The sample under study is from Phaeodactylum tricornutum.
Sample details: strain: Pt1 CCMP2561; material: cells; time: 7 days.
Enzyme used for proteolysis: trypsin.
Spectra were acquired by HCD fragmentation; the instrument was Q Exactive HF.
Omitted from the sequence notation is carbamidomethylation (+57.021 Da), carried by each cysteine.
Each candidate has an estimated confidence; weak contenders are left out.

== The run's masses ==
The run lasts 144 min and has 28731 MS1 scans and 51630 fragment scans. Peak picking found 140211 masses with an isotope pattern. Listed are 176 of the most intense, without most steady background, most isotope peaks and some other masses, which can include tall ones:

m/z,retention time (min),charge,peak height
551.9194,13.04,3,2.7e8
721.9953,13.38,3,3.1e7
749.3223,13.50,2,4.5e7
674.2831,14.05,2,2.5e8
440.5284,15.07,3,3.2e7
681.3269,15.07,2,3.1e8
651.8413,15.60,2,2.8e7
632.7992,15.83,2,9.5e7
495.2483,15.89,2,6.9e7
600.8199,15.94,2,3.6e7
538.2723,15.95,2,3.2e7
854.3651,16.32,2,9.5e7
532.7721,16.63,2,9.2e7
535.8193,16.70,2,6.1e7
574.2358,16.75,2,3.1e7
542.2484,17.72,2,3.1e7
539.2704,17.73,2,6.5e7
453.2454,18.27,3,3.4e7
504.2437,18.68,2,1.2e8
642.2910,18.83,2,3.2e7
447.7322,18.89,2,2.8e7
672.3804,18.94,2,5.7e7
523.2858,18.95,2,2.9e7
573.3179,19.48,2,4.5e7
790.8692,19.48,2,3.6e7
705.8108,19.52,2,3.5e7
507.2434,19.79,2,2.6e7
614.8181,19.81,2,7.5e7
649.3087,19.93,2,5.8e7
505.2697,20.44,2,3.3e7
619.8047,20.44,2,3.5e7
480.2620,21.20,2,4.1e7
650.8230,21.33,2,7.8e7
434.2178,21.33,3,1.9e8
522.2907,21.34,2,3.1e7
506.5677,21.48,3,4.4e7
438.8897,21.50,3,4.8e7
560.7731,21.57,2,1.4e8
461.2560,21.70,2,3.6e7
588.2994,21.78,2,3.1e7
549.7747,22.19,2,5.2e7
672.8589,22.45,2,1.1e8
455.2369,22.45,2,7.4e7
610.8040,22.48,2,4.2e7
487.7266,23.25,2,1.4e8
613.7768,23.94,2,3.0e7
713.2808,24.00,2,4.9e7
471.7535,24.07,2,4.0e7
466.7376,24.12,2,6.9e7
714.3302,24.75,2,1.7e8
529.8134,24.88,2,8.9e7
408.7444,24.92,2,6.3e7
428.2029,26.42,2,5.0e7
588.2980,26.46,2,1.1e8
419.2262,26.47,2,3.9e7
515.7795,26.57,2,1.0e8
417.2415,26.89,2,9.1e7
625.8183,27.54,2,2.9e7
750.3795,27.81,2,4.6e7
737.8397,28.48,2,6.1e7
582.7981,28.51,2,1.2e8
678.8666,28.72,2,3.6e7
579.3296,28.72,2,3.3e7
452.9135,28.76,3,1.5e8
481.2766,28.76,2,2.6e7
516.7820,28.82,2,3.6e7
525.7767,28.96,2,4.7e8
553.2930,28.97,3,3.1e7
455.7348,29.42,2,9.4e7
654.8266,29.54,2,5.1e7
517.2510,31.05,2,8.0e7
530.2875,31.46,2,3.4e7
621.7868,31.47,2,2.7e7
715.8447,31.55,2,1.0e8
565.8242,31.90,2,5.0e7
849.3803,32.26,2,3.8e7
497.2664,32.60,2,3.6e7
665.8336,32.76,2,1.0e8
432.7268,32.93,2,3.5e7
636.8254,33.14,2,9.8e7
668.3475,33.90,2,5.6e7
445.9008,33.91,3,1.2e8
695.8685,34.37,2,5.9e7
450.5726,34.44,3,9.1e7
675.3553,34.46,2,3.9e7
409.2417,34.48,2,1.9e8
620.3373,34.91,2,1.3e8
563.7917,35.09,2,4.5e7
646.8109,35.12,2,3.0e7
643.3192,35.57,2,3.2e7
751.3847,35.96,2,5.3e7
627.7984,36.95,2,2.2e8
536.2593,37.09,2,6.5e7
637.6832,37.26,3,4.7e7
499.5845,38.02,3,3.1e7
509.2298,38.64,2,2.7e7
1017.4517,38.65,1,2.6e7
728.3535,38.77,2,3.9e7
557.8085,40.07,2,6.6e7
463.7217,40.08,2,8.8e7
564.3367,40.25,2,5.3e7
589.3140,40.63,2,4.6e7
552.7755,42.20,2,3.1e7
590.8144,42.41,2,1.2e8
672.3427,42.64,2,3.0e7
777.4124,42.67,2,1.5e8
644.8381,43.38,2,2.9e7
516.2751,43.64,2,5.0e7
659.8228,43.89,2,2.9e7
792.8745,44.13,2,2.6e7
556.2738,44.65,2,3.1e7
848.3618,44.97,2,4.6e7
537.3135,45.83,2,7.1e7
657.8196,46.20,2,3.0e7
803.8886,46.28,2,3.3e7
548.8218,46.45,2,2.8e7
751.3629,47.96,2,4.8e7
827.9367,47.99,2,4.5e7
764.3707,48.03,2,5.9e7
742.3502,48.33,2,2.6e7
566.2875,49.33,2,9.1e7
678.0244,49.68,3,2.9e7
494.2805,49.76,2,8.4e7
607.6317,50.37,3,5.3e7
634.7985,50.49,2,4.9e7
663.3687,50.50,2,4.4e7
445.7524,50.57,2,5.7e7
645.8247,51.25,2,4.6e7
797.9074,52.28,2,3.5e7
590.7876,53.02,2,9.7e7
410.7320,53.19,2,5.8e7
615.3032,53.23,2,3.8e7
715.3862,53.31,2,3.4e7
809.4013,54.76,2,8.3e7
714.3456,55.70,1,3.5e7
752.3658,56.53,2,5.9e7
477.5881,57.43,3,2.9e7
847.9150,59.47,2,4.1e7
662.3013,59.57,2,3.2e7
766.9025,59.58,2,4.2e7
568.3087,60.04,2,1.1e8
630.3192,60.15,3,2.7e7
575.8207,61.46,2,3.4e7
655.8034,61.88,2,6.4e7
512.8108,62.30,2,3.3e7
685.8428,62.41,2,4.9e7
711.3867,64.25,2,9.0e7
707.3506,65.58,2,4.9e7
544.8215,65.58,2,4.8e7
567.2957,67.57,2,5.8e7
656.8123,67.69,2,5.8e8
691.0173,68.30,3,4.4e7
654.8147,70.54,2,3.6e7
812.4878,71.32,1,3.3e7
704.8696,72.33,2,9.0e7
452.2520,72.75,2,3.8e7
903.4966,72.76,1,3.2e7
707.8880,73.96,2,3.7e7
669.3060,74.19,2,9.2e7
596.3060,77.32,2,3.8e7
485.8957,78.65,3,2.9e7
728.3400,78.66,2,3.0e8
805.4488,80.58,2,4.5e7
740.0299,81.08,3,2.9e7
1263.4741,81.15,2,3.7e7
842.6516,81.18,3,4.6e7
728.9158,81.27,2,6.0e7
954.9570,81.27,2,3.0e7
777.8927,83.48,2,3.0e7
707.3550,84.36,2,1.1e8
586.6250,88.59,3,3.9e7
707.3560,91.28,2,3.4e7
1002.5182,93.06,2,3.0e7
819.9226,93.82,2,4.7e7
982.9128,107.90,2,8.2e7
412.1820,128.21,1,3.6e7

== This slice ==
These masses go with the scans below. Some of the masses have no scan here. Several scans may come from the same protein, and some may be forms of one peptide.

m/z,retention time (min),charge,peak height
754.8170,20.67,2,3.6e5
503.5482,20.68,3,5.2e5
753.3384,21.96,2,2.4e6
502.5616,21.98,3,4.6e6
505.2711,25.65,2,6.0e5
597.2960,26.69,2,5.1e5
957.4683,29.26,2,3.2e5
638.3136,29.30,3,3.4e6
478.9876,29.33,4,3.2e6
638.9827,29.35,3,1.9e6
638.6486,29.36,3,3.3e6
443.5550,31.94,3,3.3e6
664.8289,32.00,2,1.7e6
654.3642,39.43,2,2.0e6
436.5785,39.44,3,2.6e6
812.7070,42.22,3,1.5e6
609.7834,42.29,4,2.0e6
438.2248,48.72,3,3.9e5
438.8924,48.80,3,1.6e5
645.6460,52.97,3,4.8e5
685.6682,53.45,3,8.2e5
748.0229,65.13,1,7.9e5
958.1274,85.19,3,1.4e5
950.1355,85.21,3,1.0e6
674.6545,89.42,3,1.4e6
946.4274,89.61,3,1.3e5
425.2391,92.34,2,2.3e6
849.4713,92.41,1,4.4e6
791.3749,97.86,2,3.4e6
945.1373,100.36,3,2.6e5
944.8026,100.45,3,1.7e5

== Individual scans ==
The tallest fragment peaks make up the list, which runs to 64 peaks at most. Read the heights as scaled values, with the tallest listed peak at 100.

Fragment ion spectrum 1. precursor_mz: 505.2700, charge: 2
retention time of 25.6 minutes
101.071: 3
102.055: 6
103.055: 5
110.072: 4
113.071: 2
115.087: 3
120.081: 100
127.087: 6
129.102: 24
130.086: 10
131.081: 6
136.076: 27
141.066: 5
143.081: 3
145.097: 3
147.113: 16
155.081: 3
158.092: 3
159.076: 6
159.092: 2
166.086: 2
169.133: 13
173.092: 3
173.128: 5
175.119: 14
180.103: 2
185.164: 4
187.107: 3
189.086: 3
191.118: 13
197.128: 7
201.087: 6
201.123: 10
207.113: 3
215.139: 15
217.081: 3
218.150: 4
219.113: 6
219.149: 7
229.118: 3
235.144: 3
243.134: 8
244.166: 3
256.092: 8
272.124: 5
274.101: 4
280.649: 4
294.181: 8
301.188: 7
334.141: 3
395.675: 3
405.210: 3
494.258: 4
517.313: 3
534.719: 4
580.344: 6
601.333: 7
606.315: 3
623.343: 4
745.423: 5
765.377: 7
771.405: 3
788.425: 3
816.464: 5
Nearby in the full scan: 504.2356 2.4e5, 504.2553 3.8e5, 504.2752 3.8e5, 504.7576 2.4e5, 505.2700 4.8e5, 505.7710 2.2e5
Labelled peaks: {"120.081": "Imm-F", "129.102": "y1-H2O", "130.086": "y1-NH3", "131.081": "a2", "141.066": "b2-H2O", "147.113": "y1", "159.076": "b2", "201.123": "y2-NH3", "218.150": "y2", "256.092": "b3-H2O", "274.101": "b3"}
Leading candidate: ASDLSFK(+43.01)AK
Confidence in the match: 85%
Competing matches: something else, probability 15%
Protein: Cytochrome b-c1 complex subunit 7 (PHATRDRAFT_46133, B7G063)

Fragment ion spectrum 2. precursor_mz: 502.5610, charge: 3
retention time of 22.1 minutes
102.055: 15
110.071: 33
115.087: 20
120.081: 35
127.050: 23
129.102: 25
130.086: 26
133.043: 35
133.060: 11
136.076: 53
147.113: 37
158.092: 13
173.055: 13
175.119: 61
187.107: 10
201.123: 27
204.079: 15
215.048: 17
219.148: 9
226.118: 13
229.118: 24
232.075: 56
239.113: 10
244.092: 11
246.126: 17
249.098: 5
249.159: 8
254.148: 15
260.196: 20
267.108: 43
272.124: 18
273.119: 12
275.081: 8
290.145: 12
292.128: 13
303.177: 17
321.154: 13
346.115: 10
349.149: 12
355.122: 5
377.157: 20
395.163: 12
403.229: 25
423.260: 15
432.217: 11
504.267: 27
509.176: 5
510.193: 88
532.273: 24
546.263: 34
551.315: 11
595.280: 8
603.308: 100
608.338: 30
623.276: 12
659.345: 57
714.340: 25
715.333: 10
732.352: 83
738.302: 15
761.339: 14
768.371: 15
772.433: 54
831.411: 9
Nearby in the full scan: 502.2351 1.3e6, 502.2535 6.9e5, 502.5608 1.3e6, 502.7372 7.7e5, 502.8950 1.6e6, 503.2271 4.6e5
Labelled peaks: {"102.055": "Imm-E", "110.071": "Imm-H", "129.102": "y1-H2O", "130.086": "y1-NH3", "133.043": "Imm-C(cam)", "136.076": "Imm-Y", "147.113": "y1", "239.113": "a2", "249.098": "b2-H2O", "260.196": "y2", "267.108": "b2", "275.081": "CGG internal", "292.128": "GAY internal", "346.115": "CGGA internal", "349.149": "GGAY internal", "377.157": "b3-H2O", "395.163": "b3", "423.260": "y3", "510.193": "b4", "551.315": "y5", "595.280": "a5", "608.338": "y6", "623.276": "b5", "738.302": "b6", "768.371": "y7"}
Leading candidate: HEQDLDCGGAYIK
Confidence in the match: 99%
Competing matches: -
Protein: Calreticulin (PHATRDRAFT_41172, B7GDH4)
Further peaks fit a co-eluting peptide: ACILNEAGR, charge 2, m/z 502.26; its peaks: y1 175.119, b2 232.075, y3 303.177, y4 432.217, y5 546.263, y6 659.345, y7 772.433

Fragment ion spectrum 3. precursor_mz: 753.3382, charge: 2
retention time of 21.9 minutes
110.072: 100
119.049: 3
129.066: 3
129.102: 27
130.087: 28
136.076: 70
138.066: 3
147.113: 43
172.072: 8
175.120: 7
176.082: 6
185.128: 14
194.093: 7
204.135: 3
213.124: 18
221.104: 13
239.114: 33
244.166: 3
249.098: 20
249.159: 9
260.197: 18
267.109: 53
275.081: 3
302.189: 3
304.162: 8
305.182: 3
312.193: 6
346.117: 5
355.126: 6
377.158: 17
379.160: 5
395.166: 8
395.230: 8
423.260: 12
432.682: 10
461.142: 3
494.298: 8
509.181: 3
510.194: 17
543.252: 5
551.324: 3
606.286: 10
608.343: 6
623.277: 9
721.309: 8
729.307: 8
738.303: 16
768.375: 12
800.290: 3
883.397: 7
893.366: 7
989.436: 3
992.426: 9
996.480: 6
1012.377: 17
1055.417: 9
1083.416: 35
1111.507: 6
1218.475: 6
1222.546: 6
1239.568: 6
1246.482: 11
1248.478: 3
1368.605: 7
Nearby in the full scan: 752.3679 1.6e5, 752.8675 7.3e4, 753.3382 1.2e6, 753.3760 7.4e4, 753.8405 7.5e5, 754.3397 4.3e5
Same neutral mass as scan 2, in a different charge state and at about the same time. Recurring here: that scan's b5, b6, y1, y2, y3, y5, y6 and y7.
Labelled peaks: {"110.072": "Imm-H", "129.066": "GA internal", "129.102": "y1-H2O", "130.087": "y1-NH3", "136.076": "Imm-Y", "147.113": "y1", "239.114": "a2", "249.098": "b2-H2O", "260.197": "y2", "267.109": "b2", "275.081": "CGG internal", "346.117": "CGGA internal", "377.158": "b3-H2O", "395.166": "b3", "423.260": "y3", "494.298": "y4", "510.194": "b4", "551.324": "y5", "608.343": "y6", "623.277": "b5", "738.303": "b6", "768.375": "y7", "883.397": "y8", "996.480": "y9", "1012.377": "b9", "1055.417": "a10", "1083.416": "b10", "1111.507": "y10", "1222.546": "y11-NH3", "1239.568": "y11", "1246.482": "b11", "1368.605": "y12"}
Leading candidate: HEQDLDCGGAYIK
Confidence in the match: 99%
Competing matches: -
Protein: Calreticulin (PHATRDRAFT_41172, B7GDH4)

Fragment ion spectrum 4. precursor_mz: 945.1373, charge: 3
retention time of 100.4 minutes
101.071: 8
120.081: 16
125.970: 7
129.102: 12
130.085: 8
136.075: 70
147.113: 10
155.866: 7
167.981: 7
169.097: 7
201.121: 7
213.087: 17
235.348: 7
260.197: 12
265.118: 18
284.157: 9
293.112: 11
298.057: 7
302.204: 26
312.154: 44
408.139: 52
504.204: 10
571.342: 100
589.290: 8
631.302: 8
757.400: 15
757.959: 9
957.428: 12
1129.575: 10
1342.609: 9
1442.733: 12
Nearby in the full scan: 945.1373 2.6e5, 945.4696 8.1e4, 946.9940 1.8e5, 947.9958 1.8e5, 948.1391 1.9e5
Labelled peaks: {"101.071": "Imm-Q", "129.102": "y1-H2O", "130.085": "y1-NH3", "136.075": "Imm-Y", "147.113": "y1", "201.121": "IS internal", "213.087": "PD internal", "260.197": "y2", "265.118": "a2", "293.112": "b2", "312.154": "PDV internal", "408.139": "b3", "571.342": "y5", "757.400": "y7", "1129.575": "y10"}
Leading candidate: YEDLLISDRPDVSEAMQLADPDVIK at M+1
Confidence in the match: 90%
Competing matches: -
Protein: Cytochrome b-c1 complex subunit 7 (PHATRDRAFT_46133, B7G063)

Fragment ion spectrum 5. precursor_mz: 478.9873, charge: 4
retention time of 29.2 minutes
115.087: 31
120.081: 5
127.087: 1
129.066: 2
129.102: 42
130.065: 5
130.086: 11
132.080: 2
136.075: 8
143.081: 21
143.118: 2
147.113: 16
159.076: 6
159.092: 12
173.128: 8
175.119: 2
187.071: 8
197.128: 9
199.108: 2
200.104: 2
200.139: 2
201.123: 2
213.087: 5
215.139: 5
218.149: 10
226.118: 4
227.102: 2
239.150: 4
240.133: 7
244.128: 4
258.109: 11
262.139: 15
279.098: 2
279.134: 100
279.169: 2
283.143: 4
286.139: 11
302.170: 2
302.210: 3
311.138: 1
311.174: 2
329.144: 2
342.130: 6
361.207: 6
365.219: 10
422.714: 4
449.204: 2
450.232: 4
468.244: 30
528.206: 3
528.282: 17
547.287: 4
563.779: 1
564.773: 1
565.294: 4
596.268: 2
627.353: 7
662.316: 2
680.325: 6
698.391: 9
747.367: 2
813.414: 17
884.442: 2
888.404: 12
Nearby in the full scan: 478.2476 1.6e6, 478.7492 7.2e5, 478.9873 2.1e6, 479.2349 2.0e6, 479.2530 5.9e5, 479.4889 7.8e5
Labelled peaks: {"129.102": "y1-H2O", "130.086": "y1-NH3", "147.113": "y1", "159.092": "Imm-W", "215.139": "a2", "244.128": "y2-H2O", "262.139": "y2", "342.130": "PED internal", "361.207": "y3", "468.244": "b4-H2O", "528.206": "PEDW internal", "547.287": "y4", "563.779": "y9-H2O 2+", "565.294": "b5-H2O", "662.316": "y5", "680.325": "b6-H2O", "888.404": "y7"}
Leading candidate: EIKDPDAQKPEDWVDK
Confidence in the match: 90%
Competing matches: -
Protein: Calreticulin (PHATRDRAFT_41172, B7GDH4)

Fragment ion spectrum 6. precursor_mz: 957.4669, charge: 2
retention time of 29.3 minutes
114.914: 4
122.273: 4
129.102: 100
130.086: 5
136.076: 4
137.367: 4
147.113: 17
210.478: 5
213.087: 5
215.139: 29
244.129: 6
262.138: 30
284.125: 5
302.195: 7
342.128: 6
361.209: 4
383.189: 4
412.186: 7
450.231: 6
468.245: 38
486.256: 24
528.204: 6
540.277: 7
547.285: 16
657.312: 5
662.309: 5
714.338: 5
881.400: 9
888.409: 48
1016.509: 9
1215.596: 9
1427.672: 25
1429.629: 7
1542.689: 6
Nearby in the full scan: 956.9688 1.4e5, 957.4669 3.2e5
Labelled peaks: {"129.102": "y1-H2O", "130.086": "y1-NH3", "147.113": "y1", "213.087": "DP internal", "215.139": "a2", "244.129": "y2-H2O", "262.138": "y2", "284.125": "PDA internal", "342.128": "PED internal", "361.209": "y3", "468.245": "b4-H2O", "486.256": "b4", "528.204": "PEDW internal", "540.277": "PDAQK internal", "547.285": "y4", "657.312": "y11-NH3 2+", "662.309": "y5", "714.338": "y12 2+", "888.409": "y7", "1016.509": "y8", "1215.596": "y10", "1427.672": "y12", "1542.689": "y13"}
Leading candidate: EIKDPDAQKPEDWVDK at M+1
Confidence in the match: 99%
Competing matches: -
Protein: Calreticulin (PHATRDRAFT_41172, B7GDH4)

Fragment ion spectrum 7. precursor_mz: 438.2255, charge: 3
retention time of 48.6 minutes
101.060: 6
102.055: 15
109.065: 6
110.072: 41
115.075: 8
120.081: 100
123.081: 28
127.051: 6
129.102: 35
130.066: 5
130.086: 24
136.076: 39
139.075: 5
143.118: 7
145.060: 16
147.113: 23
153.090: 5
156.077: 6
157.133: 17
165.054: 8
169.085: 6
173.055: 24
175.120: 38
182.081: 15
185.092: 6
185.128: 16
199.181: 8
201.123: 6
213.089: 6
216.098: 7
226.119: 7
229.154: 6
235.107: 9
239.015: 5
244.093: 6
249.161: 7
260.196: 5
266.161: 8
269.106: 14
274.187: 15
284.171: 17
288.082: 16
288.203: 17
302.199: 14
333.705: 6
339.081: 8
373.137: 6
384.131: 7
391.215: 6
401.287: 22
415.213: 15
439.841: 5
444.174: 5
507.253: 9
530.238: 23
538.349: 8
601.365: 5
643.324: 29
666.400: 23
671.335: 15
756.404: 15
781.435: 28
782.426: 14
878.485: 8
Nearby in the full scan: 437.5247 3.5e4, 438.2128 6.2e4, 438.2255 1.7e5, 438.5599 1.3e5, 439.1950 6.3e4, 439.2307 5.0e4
Labelled peaks: {"102.055": "Imm-E", "110.072": "Imm-H", "129.102": "y1-H2O", "130.086": "y1-NH3", "147.113": "y1", "216.098": "a2", "244.093": "b2", "266.161": "y2-H2O", "284.171": "y2", "373.137": "b3", "384.131": "DMH internal", "415.213": "y3", "444.174": "b4", "530.238": "y4", "643.324": "y5", "756.404": "y6"}
Leading candidate: NEEALLLDMHK
Confidence in the match: 99%
Competing matches: -
Protein: Cytochrome b-c1 complex subunit 7 (PHATRDRAFT_46133, B7G063)

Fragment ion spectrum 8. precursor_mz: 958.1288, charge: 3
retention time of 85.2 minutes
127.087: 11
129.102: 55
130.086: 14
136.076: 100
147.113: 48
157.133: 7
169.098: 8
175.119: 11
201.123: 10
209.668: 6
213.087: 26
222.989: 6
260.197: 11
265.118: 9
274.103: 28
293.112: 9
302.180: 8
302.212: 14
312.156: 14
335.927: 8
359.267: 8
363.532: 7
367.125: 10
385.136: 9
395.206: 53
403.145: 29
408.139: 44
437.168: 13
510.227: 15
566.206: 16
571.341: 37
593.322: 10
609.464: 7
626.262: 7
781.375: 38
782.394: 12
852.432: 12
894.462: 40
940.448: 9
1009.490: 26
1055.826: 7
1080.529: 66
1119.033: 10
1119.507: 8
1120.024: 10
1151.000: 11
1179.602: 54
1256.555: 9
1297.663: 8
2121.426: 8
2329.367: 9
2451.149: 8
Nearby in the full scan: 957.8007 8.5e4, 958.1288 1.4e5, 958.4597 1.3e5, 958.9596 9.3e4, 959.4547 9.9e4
Labelled peaks: {"129.102": "y1-H2O", "130.086": "y1-NH3", "136.076": "Imm-Y", "147.113": "y1", "260.197": "y2", "265.118": "a2", "293.112": "b2", "312.156": "PDV internal", "359.267": "y3", "408.139": "b3", "571.341": "y5", "781.375": "y7", "894.462": "y8", "1120.024": "y20 2+"}
Leading candidate: YEDLLISDRPDVSEAM(+15.99)QLADPDVIK with an aluminium ion in place of three protons (+23.958 Da); the site is not settled
Confidence in the match: 40%
Competing matches: something else, probability 60%
Protein: Cytochrome b-c1 complex subunit 7 (PHATRDRAFT_46133, B7G063), if the peptide is right

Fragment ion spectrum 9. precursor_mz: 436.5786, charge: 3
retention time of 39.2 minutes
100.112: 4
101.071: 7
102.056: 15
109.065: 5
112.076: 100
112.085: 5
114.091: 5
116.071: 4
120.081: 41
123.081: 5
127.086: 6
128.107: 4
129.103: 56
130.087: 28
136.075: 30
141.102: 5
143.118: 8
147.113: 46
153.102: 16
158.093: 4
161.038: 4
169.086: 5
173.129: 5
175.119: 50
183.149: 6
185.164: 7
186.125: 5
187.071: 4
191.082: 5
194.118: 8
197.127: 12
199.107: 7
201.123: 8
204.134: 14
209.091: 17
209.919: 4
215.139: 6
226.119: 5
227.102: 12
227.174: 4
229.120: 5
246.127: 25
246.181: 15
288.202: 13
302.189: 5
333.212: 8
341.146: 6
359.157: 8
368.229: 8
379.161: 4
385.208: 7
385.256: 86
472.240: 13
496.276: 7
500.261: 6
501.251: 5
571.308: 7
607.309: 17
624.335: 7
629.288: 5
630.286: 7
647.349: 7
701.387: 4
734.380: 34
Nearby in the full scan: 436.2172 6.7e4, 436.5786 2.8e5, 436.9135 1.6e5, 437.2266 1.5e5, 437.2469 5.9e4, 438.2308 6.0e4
Labelled peaks: {"101.071": "Imm-Q", "129.103": "y1-H2O", "130.087": "y1-NH3", "136.075": "Imm-Y", "147.113": "y1", "226.119": "b2-H2O", "227.102": "b2-NH3", "246.181": "y2", "333.212": "y3", "341.146": "b3-H2O", "359.157": "b3", "379.161": "QYS internal", "472.240": "b4", "496.276": "y4", "571.308": "b5", "607.309": "y5-NH3", "624.335": "y5"}
Leading candidate: DKDLVIQYSVK
Confidence in the match: 99%
Competing matches: -
Protein: Calreticulin (PHATRDRAFT_41172, B7GDH4)

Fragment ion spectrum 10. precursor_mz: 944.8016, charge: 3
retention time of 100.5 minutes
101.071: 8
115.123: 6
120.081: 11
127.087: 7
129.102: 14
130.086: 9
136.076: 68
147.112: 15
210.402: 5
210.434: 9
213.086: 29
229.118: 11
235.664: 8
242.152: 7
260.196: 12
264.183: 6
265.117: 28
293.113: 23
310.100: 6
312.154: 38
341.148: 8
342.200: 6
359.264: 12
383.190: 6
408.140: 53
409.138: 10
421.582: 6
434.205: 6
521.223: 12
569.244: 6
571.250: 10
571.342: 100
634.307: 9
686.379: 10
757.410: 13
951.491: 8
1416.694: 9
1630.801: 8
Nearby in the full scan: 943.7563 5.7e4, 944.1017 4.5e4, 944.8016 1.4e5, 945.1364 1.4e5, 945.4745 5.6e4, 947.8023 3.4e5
Labelled peaks: {"101.071": "Imm-Q", "129.102": "y1-H2O", "130.086": "y1-NH3", "136.076": "Imm-Y", "147.112": "y1", "213.086": "PD internal", "229.118": "DL internal", "242.152": "QL internal", "260.196": "y2", "265.117": "a2", "293.113": "b2", "312.154": "PDV internal", "342.200": "DLL internal", "359.264": "y3", "408.140": "b3", "521.223": "b4", "571.342": "y5", "634.307": "b5", "686.379": "y6", "757.410": "y7", "1416.694": "b12", "1630.801": "y15"}
Leading candidate: YEDLLISDRPDVSEAMQLADPDVIK
Confidence in the match: 99%
Competing matches: -
Protein: Cytochrome b-c1 complex subunit 7 (PHATRDRAFT_46133, B7G063)

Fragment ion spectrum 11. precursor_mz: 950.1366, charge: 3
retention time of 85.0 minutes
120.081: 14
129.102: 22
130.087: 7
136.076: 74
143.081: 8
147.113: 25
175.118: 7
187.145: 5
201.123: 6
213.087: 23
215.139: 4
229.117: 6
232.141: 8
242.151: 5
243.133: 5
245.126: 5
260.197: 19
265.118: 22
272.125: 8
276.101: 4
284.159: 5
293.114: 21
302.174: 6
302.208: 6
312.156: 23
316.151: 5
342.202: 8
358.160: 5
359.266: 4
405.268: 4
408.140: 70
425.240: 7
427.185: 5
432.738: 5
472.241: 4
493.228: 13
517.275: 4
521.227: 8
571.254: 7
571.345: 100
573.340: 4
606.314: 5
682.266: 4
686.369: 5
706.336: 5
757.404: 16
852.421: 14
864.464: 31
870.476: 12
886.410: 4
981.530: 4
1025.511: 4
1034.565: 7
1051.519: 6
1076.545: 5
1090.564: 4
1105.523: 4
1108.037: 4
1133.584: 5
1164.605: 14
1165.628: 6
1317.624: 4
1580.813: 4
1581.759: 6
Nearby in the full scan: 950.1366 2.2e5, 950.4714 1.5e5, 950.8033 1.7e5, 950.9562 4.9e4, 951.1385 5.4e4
Against scan 10, the neutral mass is about 16.01 Da heavier. The peaks in common include scan 10's b3, b4, y1, y2, y3, y5, y6 and y7.
Labelled peaks: {"129.102": "y1-H2O", "130.087": "y1-NH3", "136.076": "Imm-Y", "147.113": "y1", "201.123": "IS internal", "213.087": "PD internal", "229.117": "DL internal", "242.151": "QL internal", "260.197": "y2", "265.118": "a2", "276.101": "M(+15.99)Q internal", "293.114": "b2", "312.156": "PDV internal", "316.151": "ISD internal", "342.202": "DLL internal", "358.160": "EDL internal", "359.266": "y3", "408.140": "b3", "425.240": "PDVI internal", "427.185": "DPDV internal", "493.228": "a4", "521.227": "b4", "571.345": "y5", "686.369": "y6", "757.404": "y7", "852.421": "b15 2+", "870.476": "y8", "981.530": "y9-NH3", "1051.519": "y19 2+", "1108.037": "y20 2+", "1164.605": "y21 2+", "1317.624": "b11"}
Leading candidate: YEDLLISDRPDVSEAM(+15.99)QLADPDVIK
Confidence in the match: 99%
Competing matches: -
Protein: Cytochrome b-c1 complex subunit 7 (PHATRDRAFT_46133, B7G063)

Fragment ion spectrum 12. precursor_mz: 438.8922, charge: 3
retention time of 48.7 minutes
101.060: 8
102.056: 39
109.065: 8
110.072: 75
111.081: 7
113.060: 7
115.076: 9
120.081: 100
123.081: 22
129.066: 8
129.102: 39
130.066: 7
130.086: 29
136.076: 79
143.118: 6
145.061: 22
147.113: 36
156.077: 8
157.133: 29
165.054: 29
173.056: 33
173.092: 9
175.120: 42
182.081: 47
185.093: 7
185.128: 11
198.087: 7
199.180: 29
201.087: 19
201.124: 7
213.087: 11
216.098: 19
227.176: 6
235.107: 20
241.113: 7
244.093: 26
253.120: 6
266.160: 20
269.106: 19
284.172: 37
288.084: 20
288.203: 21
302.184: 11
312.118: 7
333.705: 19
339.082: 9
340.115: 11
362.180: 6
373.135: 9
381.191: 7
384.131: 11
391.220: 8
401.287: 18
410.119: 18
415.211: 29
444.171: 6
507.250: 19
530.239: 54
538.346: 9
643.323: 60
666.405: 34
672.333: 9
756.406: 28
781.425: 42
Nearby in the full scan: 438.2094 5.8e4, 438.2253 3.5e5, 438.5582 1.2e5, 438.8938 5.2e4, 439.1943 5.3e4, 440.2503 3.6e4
Labelled peaks: {"102.056": "Imm-E", "110.072": "Imm-H", "129.102": "y1-H2O", "130.086": "y1-NH3", "147.113": "y1", "216.098": "a2", "244.093": "b2", "266.160": "y2-H2O", "284.172": "y2", "373.135": "b3", "384.131": "DMH internal", "415.211": "y3", "444.171": "b4", "530.239": "y4", "643.323": "y5", "756.406": "y6"}
Leading candidate: NEEALLLDMHK at M+2
Confidence in the match: 99%
Competing matches: -
Protein: Cytochrome b-c1 complex subunit 7 (PHATRDRAFT_46133, B7G063)

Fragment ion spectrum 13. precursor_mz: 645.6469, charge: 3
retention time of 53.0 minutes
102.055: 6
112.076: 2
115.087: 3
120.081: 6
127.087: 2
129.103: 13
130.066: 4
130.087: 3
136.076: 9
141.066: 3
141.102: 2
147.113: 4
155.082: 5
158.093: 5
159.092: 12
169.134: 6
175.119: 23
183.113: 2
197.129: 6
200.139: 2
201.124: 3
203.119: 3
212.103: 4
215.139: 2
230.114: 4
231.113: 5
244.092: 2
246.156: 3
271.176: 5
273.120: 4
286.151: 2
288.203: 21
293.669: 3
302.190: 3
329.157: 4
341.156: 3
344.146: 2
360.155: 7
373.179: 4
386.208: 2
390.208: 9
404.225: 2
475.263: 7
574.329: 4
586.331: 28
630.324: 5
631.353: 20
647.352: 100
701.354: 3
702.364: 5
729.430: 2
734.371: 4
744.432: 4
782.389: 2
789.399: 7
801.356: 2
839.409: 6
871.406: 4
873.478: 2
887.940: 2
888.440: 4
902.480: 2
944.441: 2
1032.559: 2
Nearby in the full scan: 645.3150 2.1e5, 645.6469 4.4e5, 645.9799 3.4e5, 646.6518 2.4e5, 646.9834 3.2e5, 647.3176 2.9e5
Labelled peaks: {"102.055": "Imm-E", "136.076": "Imm-Y", "158.093": "y1-NH3", "159.092": "Imm-W", "175.119": "y1", "246.156": "y2", "286.151": "y3-NH3", "293.669": "y6 2+", "344.146": "VDE internal", "373.179": "y4-NH3", "390.208": "y4", "586.331": "y6", "701.354": "y7", "734.371": "b6", "944.441": "y9"}
Leading candidate: YKVDEVWANEDPVSGAR
Confidence in the match: 90%
Competing matches: -
Protein: Tr-type G domain-containing protein (PTTT1_LOCUS52612, A0A8J9TNN1)

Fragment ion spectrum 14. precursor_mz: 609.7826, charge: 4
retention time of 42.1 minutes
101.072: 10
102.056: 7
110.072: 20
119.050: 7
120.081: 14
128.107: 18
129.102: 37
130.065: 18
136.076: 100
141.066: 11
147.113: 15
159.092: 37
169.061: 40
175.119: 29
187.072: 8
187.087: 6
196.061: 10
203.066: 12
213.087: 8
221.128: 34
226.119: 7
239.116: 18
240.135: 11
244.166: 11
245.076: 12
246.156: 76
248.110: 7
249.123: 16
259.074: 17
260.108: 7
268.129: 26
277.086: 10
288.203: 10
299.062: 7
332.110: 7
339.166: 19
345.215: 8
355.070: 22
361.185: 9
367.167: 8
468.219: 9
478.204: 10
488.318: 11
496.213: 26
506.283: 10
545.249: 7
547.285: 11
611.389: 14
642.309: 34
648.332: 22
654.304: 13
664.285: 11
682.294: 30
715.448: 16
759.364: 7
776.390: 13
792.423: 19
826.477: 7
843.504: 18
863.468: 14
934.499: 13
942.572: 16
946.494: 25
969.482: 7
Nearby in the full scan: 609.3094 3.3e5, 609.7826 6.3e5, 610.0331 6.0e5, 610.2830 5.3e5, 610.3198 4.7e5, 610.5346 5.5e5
Labelled peaks: {"101.072": "Imm-Q", "102.056": "Imm-E", "110.072": "Imm-H", "136.076": "Imm-Y", "159.092": "Imm-W", "169.061": "GE-H2O internal", "175.119": "y1", "187.072": "GE internal", "203.066": "SD internal", "239.116": "b2", "245.076": "DE internal", "246.156": "y2", "332.110": "SDE internal", "361.185": "y3", "367.167": "b4", "468.219": "a5", "478.204": "b5-H2O", "496.213": "b5", "547.285": "y5", "648.332": "y6", "654.304": "a6", "664.285": "b6-H2O", "682.294": "b6", "759.364": "y7-NH3", "776.390": "y7", "946.494": "y9"}
Leading candidate: HTAGEWYSDEADKGIQTSVDAR
Confidence in the match: 99%
Competing matches: -
Protein: Calreticulin (PHATRDRAFT_41172, B7GDH4)

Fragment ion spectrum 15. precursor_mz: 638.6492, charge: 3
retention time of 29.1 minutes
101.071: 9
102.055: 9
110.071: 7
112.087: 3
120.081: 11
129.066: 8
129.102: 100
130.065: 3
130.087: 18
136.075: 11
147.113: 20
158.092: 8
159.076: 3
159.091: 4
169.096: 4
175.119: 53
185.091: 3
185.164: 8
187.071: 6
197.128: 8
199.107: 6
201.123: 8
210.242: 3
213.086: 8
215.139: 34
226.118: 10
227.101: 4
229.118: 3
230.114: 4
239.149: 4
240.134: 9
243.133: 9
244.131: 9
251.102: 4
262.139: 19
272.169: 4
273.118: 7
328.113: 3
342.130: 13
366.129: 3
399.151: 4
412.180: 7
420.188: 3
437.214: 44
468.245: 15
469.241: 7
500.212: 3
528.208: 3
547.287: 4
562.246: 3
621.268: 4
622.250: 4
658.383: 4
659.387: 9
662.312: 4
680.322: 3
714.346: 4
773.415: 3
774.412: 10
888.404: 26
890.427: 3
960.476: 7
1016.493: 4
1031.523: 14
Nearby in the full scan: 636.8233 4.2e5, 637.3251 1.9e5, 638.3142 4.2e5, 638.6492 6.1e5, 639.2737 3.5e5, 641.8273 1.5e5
Labelled peaks: {"101.071": "Imm-Q", "102.055": "a1", "129.102": "y1-H2O", "130.087": "y1-NH3", "147.113": "y1", "159.091": "Imm-W", "215.139": "a2", "243.133": "b2", "244.131": "y2-H2O", "262.139": "y2", "328.113": "DPD internal", "342.130": "PED internal", "399.151": "DPDA internal", "412.180": "PDAQ internal", "468.245": "b4-H2O", "528.208": "PEDW internal", "547.287": "y4", "662.312": "y5", "680.322": "b6-H2O", "714.346": "y12 2+", "888.404": "y7", "1016.493": "y8"}
Leading candidate: EIKDPDAQKPEDWVDK at M+1
Confidence in the match: 99%
Competing matches: -
Protein: Calreticulin (PHATRDRAFT_41172, B7GDH4)

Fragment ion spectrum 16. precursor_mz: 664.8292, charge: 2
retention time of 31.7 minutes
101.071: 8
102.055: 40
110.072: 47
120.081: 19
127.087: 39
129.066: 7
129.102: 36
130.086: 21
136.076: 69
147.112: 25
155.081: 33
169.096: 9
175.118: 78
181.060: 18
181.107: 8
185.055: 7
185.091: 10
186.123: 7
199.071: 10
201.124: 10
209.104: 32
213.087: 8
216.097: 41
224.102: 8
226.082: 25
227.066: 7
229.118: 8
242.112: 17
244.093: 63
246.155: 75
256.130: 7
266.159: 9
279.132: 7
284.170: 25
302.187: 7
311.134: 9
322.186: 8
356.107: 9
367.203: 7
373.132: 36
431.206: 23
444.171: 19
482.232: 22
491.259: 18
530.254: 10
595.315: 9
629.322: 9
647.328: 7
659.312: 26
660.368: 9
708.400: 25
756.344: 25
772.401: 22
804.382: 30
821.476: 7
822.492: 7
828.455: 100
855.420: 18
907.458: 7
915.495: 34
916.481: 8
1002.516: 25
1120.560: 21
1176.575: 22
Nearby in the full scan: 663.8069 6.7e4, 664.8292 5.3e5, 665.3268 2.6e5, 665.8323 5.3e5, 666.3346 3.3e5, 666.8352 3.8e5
Against scan 7, this peptide measures about 15.99 Da heavier. Shared peaks include scan 7's b2, b3, b4, y1 and y2. Shifted by that mass: scan 7's y3 to 431.206, y5 to 659.312, y6 to 772.401.
Labelled peaks: {"102.055": "Imm-E", "110.072": "Imm-H", "129.102": "y1-H2O", "130.086": "y1-NH3", "147.112": "y1", "216.097": "a2", "226.082": "b2-H2O", "227.066": "b2-NH3", "244.093": "b2", "266.159": "y2-H2O", "284.170": "y2", "356.107": "b3-NH3", "373.132": "b3", "431.206": "y3", "444.171": "b4", "482.232": "y4-CH4SO", "595.315": "y5-CH4SO", "659.312": "y5", "708.400": "y6-CH4SO", "772.401": "y6"}
Leading candidate: NEEALLLDM(+15.99)HK
Confidence in the match: 99%
Competing matches: -
Protein: Cytochrome b-c1 complex subunit 7 (PHATRDRAFT_46133, B7G063)

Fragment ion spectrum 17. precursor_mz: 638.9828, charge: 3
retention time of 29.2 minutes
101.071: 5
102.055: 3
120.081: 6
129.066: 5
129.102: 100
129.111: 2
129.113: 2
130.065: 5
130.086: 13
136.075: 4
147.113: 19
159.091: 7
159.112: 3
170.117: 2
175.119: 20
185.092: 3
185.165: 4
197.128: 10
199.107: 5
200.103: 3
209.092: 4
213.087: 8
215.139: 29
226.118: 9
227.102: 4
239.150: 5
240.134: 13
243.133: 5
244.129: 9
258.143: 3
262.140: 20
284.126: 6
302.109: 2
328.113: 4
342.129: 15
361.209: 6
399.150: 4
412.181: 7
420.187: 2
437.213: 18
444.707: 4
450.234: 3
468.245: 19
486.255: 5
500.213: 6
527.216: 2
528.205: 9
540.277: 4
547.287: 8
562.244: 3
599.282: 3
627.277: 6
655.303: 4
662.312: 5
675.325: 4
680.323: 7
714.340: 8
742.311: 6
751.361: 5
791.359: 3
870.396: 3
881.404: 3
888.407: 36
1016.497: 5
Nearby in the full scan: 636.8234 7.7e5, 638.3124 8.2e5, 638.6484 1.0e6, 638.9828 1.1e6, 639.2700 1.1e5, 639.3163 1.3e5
Labelled peaks: {"101.071": "Imm-Q", "102.055": "a1", "129.102": "y1-H2O", "130.086": "y1-NH3", "147.113": "y1", "159.091": "Imm-W", "185.092": "DP-CO internal", "199.107": "PE-CO internal", "200.103": "AQ internal", "209.092": "PE-H2O internal", "213.087": "DP internal", "215.139": "a2", "227.102": "PE internal", "243.133": "b2", "244.129": "y2-H2O", "262.140": "y2", "284.126": "PDA internal", "328.113": "DPD internal", "342.129": "PED internal", "361.209": "y3", "399.150": "DPDA internal", "412.181": "PDAQ internal", "444.707": "y7 2+", "468.245": "b4-H2O", "486.255": "b4", "528.205": "PEDW internal", "540.277": "PDAQK internal", "547.287": "y4", "627.277": "PEDWV internal", "662.312": "y5", "680.323": "b6-H2O", "714.340": "y12 2+", "751.361": "b7-H2O", "791.359": "y6", "870.396": "y7-H2O", "888.407": "y7", "1016.497": "y8"}
Leading candidate: EIKDPDAQKPEDWVDK at M+2
Confidence in the match: 99%
Competing matches: -
Protein: Calreticulin (PHATRDRAFT_41172, B7GDH4)

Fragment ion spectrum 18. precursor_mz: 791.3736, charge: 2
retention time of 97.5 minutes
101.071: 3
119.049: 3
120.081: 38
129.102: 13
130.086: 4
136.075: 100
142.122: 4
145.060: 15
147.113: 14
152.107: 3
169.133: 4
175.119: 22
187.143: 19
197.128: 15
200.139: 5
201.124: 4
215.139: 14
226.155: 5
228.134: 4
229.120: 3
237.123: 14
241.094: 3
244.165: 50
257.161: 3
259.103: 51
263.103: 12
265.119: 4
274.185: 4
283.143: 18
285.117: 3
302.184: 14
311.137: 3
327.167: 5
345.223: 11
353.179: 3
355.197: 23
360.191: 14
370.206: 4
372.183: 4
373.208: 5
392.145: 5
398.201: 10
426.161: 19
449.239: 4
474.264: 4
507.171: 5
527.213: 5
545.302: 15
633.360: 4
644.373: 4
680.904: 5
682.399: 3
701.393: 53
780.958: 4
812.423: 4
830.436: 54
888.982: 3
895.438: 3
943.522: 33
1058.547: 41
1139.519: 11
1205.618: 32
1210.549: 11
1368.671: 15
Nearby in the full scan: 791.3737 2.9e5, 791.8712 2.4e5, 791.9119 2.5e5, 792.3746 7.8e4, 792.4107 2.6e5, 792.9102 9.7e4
Labelled peaks: {"120.081": "Imm-F", "129.102": "y1-H2O", "130.086": "y1-NH3", "145.060": "b2", "147.113": "y1", "226.155": "y2-H2O", "241.094": "b3-H2O", "244.165": "y2", "259.103": "b3", "355.197": "y3-H2O", "372.183": "b4", "373.208": "y3", "392.145": "DEF internal", "507.171": "DEFD internal", "633.360": "y5", "1139.519": "y9", "1210.549": "y10"}
Leading candidate: SGNLADEFDFLEPK
Confidence in the match: 99%
Competing matches: -
Protein: Calreticulin (PHATRDRAFT_41172, B7GDH4)

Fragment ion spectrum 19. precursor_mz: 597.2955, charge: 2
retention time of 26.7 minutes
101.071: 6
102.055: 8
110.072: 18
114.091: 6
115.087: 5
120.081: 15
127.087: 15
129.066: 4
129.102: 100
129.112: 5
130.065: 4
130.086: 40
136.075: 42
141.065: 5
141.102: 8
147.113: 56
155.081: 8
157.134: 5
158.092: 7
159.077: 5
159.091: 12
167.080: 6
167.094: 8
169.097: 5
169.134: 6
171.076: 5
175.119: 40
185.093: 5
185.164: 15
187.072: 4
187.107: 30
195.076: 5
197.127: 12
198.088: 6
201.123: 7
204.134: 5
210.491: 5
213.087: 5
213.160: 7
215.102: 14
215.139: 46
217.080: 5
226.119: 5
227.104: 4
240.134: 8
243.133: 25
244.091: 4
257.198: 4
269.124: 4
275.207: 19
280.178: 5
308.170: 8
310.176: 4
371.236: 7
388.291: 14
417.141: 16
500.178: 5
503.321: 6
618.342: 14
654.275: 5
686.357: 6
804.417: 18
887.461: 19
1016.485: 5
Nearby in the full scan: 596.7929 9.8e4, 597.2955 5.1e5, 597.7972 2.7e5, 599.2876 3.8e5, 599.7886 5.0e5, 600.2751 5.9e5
Labelled peaks: {"102.055": "Imm-E", "129.102": "y1-H2O", "130.086": "y1-NH3", "147.113": "y1", "159.091": "Imm-W", "215.139": "a2", "243.133": "b2", "257.198": "y2-H2O", "275.207": "y2", "388.291": "y3", "417.141": "WDD internal", "503.321": "y4", "618.342": "y5", "804.417": "y6", "887.461": "y7-CH4SO"}
Leading candidate: LEM(+15.99)WDDIKK
Confidence in the match: 99%
Competing matches: -
Protein: Cytochrome b-c1 complex subunit 7 (PHATRDRAFT_46133, B7G063)

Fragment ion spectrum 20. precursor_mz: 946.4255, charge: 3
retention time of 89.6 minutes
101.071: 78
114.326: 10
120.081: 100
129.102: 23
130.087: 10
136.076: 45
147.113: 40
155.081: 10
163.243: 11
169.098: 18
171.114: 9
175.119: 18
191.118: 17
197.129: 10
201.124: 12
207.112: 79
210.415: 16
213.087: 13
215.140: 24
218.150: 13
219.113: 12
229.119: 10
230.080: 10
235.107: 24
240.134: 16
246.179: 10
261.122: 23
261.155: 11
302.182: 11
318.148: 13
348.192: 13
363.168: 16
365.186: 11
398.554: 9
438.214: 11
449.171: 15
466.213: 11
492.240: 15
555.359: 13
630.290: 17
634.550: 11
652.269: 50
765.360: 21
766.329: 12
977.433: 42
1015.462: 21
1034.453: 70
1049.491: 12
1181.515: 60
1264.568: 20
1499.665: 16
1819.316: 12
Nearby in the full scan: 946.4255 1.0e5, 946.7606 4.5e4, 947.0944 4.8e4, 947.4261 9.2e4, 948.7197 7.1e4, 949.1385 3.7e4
Labelled peaks: {"101.071": "Imm-Q", "120.081": "Imm-F", "129.102": "y1-H2O", "130.087": "y1-NH3", "136.076": "Imm-Y", "147.113": "y1", "155.081": "GP internal", "169.098": "PA internal", "191.118": "AF-CO internal", "201.124": "DI-CO internal", "207.112": "a2", "213.087": "PD internal", "219.113": "AF internal", "229.119": "DI internal", "235.107": "b2", "240.134": "PAA internal", "261.122": "PY internal", "261.155": "y2", "318.148": "AVM(+15.99) internal", "363.168": "b3", "492.240": "y5", "652.269": "y6", "765.360": "y7", "977.433": "y9", "1034.453": "y10", "1181.515": "y11", "1264.568": "y12-CH4SO"}
Leading candidate: SFQPAAFGGESPYAVM(+15.99)FGPDICGSSNK
Confidence in the match: 90%
Competing matches: -
Protein: Calreticulin (PHATRDRAFT_41172, B7GDH4)

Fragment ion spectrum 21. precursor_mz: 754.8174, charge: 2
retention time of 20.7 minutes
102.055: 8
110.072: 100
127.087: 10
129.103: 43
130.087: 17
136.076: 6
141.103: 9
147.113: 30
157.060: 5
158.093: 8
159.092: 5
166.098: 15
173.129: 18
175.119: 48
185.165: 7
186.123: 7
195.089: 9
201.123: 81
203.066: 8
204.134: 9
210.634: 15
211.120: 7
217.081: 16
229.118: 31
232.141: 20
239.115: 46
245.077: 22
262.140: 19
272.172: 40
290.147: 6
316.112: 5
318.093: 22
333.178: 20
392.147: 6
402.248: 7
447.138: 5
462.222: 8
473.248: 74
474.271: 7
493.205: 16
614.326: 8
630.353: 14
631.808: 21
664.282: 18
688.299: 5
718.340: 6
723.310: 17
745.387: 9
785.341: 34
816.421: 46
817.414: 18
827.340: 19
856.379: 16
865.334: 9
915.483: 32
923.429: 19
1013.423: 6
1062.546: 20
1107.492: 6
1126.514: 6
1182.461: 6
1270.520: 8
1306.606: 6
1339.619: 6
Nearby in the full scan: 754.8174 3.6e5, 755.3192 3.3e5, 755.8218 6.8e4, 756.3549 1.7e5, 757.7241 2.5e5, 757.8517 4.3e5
Labelled peaks: {"102.055": "Imm-E", "110.072": "Imm-H", "129.103": "y1-H2O", "130.087": "y1-NH3", "136.076": "Imm-Y", "147.113": "y1", "159.092": "Imm-W", "211.120": "a2", "239.115": "b2", "262.140": "y2", "316.112": "DEA internal", "333.178": "y3", "462.222": "y4", "664.282": "y6", "827.340": "y7", "1013.423": "y8", "1182.461": "y10-NH3", "1270.520": "y11"}
Leading candidate: HTAGEWYSDEADK
Confidence in the match: 99%
Competing matches: -
Protein: Calreticulin (PHATRDRAFT_41172, B7GDH4)
Further peaks fit a co-eluting peptide: SDDEFVADETKPR, charge 2, m/z 754.85; its peaks: y1 175.119, b2 203.066, y2 272.172, b3 318.093, b4 447.138, y6 745.387, y7 816.421

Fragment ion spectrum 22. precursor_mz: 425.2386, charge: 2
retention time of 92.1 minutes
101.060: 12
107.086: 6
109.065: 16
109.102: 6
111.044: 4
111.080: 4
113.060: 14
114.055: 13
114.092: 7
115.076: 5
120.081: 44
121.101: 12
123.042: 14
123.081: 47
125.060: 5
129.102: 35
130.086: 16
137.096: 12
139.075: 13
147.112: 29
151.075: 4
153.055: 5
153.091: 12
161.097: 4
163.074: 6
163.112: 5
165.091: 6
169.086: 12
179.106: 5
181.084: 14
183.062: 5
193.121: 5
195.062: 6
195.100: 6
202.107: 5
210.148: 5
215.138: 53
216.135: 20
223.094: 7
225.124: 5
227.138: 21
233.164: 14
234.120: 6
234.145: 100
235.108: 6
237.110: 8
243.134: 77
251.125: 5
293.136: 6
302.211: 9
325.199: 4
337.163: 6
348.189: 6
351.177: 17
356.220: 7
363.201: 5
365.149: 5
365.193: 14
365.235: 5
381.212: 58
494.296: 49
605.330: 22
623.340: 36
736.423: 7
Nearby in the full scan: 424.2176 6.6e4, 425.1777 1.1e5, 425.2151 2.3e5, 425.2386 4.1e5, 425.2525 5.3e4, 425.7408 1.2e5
Labelled peaks: {"114.055": "b1", "120.081": "Imm-F", "129.102": "y1-H2O", "130.086": "y1-NH3", "147.112": "y1", "215.138": "LE-CO internal", "216.135": "y2-H2O", "225.124": "LE-H2O internal", "227.138": "b2", "234.145": "y2", "235.108": "FS internal", "243.134": "LE internal", "348.189": "LFS internal", "356.220": "LEL internal", "363.201": "y3-H2O", "381.212": "y3", "494.296": "y4", "605.330": "y5-H2O", "623.340": "y5", "736.423": "y6"}
Leading candidate: (+42.01)-ALELFSK
Confidence in the match: 99%
Competing matches: -
Protein: Cytochrome b-c1 complex subunit 7 (PHATRDRAFT_46133, B7G063)

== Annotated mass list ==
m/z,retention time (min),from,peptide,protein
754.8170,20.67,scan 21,HTAGEWYSDEADK,Calreticulin (B7GDH4)
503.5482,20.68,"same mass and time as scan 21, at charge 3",HTAGEWYSDEADK,Calreticulin (B7GDH4)
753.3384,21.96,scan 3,HEQDLDCGGAYIK,Calreticulin (B7GDH4)
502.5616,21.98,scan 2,HEQDLDCGGAYIK,Calreticulin (B7GDH4)
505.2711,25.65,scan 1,ASDLSFK(+43.01)AK,Cytochrome b-c1 complex subunit 7 (B7G063)
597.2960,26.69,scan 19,LEM(+15.99)WDDIKK,Cytochrome b-c1 complex subunit 7 (B7G063)
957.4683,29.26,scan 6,EIKDPDAQKPEDWVDK at M+1,Calreticulin (B7GDH4)
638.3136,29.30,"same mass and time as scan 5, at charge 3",EIKDPDAQKPEDWVDK,Calreticulin (B7GDH4)
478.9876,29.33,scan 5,EIKDPDAQKPEDWVDK,Calreticulin (B7GDH4)
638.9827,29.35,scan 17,EIKDPDAQKPEDWVDK at M+2,Calreticulin (B7GDH4)
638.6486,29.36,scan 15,EIKDPDAQKPEDWVDK at M+1,Calreticulin (B7GDH4)
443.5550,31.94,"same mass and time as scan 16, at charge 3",NEEALLLDM(+15.99)HK,Cytochrome b-c1 complex subunit 7 (B7G063)
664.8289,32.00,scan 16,NEEALLLDM(+15.99)HK,Cytochrome b-c1 complex subunit 7 (B7G063)
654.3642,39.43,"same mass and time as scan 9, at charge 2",DKDLVIQYSVK,Calreticulin (B7GDH4)
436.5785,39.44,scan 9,DKDLVIQYSVK,Calreticulin (B7GDH4)
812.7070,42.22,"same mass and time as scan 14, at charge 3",HTAGEWYSDEADKGIQTSVDAR,Calreticulin (B7GDH4)
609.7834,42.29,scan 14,HTAGEWYSDEADKGIQTSVDAR,Calreticulin (B7GDH4)
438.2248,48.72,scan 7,NEEALLLDMHK,Cytochrome b-c1 complex subunit 7 (B7G063)
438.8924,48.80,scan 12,NEEALLLDMHK at M+2,Cytochrome b-c1 complex subunit 7 (B7G063)
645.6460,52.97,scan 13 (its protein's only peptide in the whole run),YKVDEVWANEDPVSGAR,Tr-type G domain-containing protein (A0A8J9TNN1) (rests on one peptide)
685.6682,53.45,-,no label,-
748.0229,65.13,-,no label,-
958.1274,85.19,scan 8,"YEDLLISDRPDVSEAM(+15.99)QLADPDVIK, carrying an aluminium ion in place of three protons (+23.958 Da) at an undetermined site (only a guess)","Cytochrome b-c1 complex subunit 7 (B7G063), if the peptide is right"
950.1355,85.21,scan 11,YEDLLISDRPDVSEAM(+15.99)QLADPDVIK,Cytochrome b-c1 complex subunit 7 (B7G063)
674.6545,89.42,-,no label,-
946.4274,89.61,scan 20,SFQPAAFGGESPYAVM(+15.99)FGPDICGSSNK,Calreticulin (B7GDH4)
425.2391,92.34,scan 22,(+42.01)-ALELFSK,Cytochrome b-c1 complex subunit 7 (B7G063)
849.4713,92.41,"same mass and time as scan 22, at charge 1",(+42.01)-ALELFSK,Cytochrome b-c1 complex subunit 7 (B7G063)
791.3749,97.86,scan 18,SGNLADEFDFLEPK,Calreticulin (B7GDH4)
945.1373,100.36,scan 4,YEDLLISDRPDVSEAMQLADPDVIK at M+1,Cytochrome b-c1 complex subunit 7 (B7G063)
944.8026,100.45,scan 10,YEDLLISDRPDVSEAMQLADPDVIK,Cytochrome b-c1 complex subunit 7 (B7G063)

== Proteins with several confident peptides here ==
- Scans 1, 4, 7, 10, 11, 12, 16, 19 and 22: 5 peptides of Cytochrome b-c1 complex subunit 7 (PHATRDRAFT_46133, B7G063). These scans cover residues 2-8, 33-57, 66-74, 90-98 and 103-113 of its 114 residues. Scan 8 may belong here too.
- Scans 2, 3, 5, 6, 9, 14, 15, 17, 18, 20 and 21: 7 peptides of Calreticulin (PHATRDRAFT_41172, B7GDH4). These scans cover residues 53-74, 91-114, 121-147 and 200-229 of its 390 residues.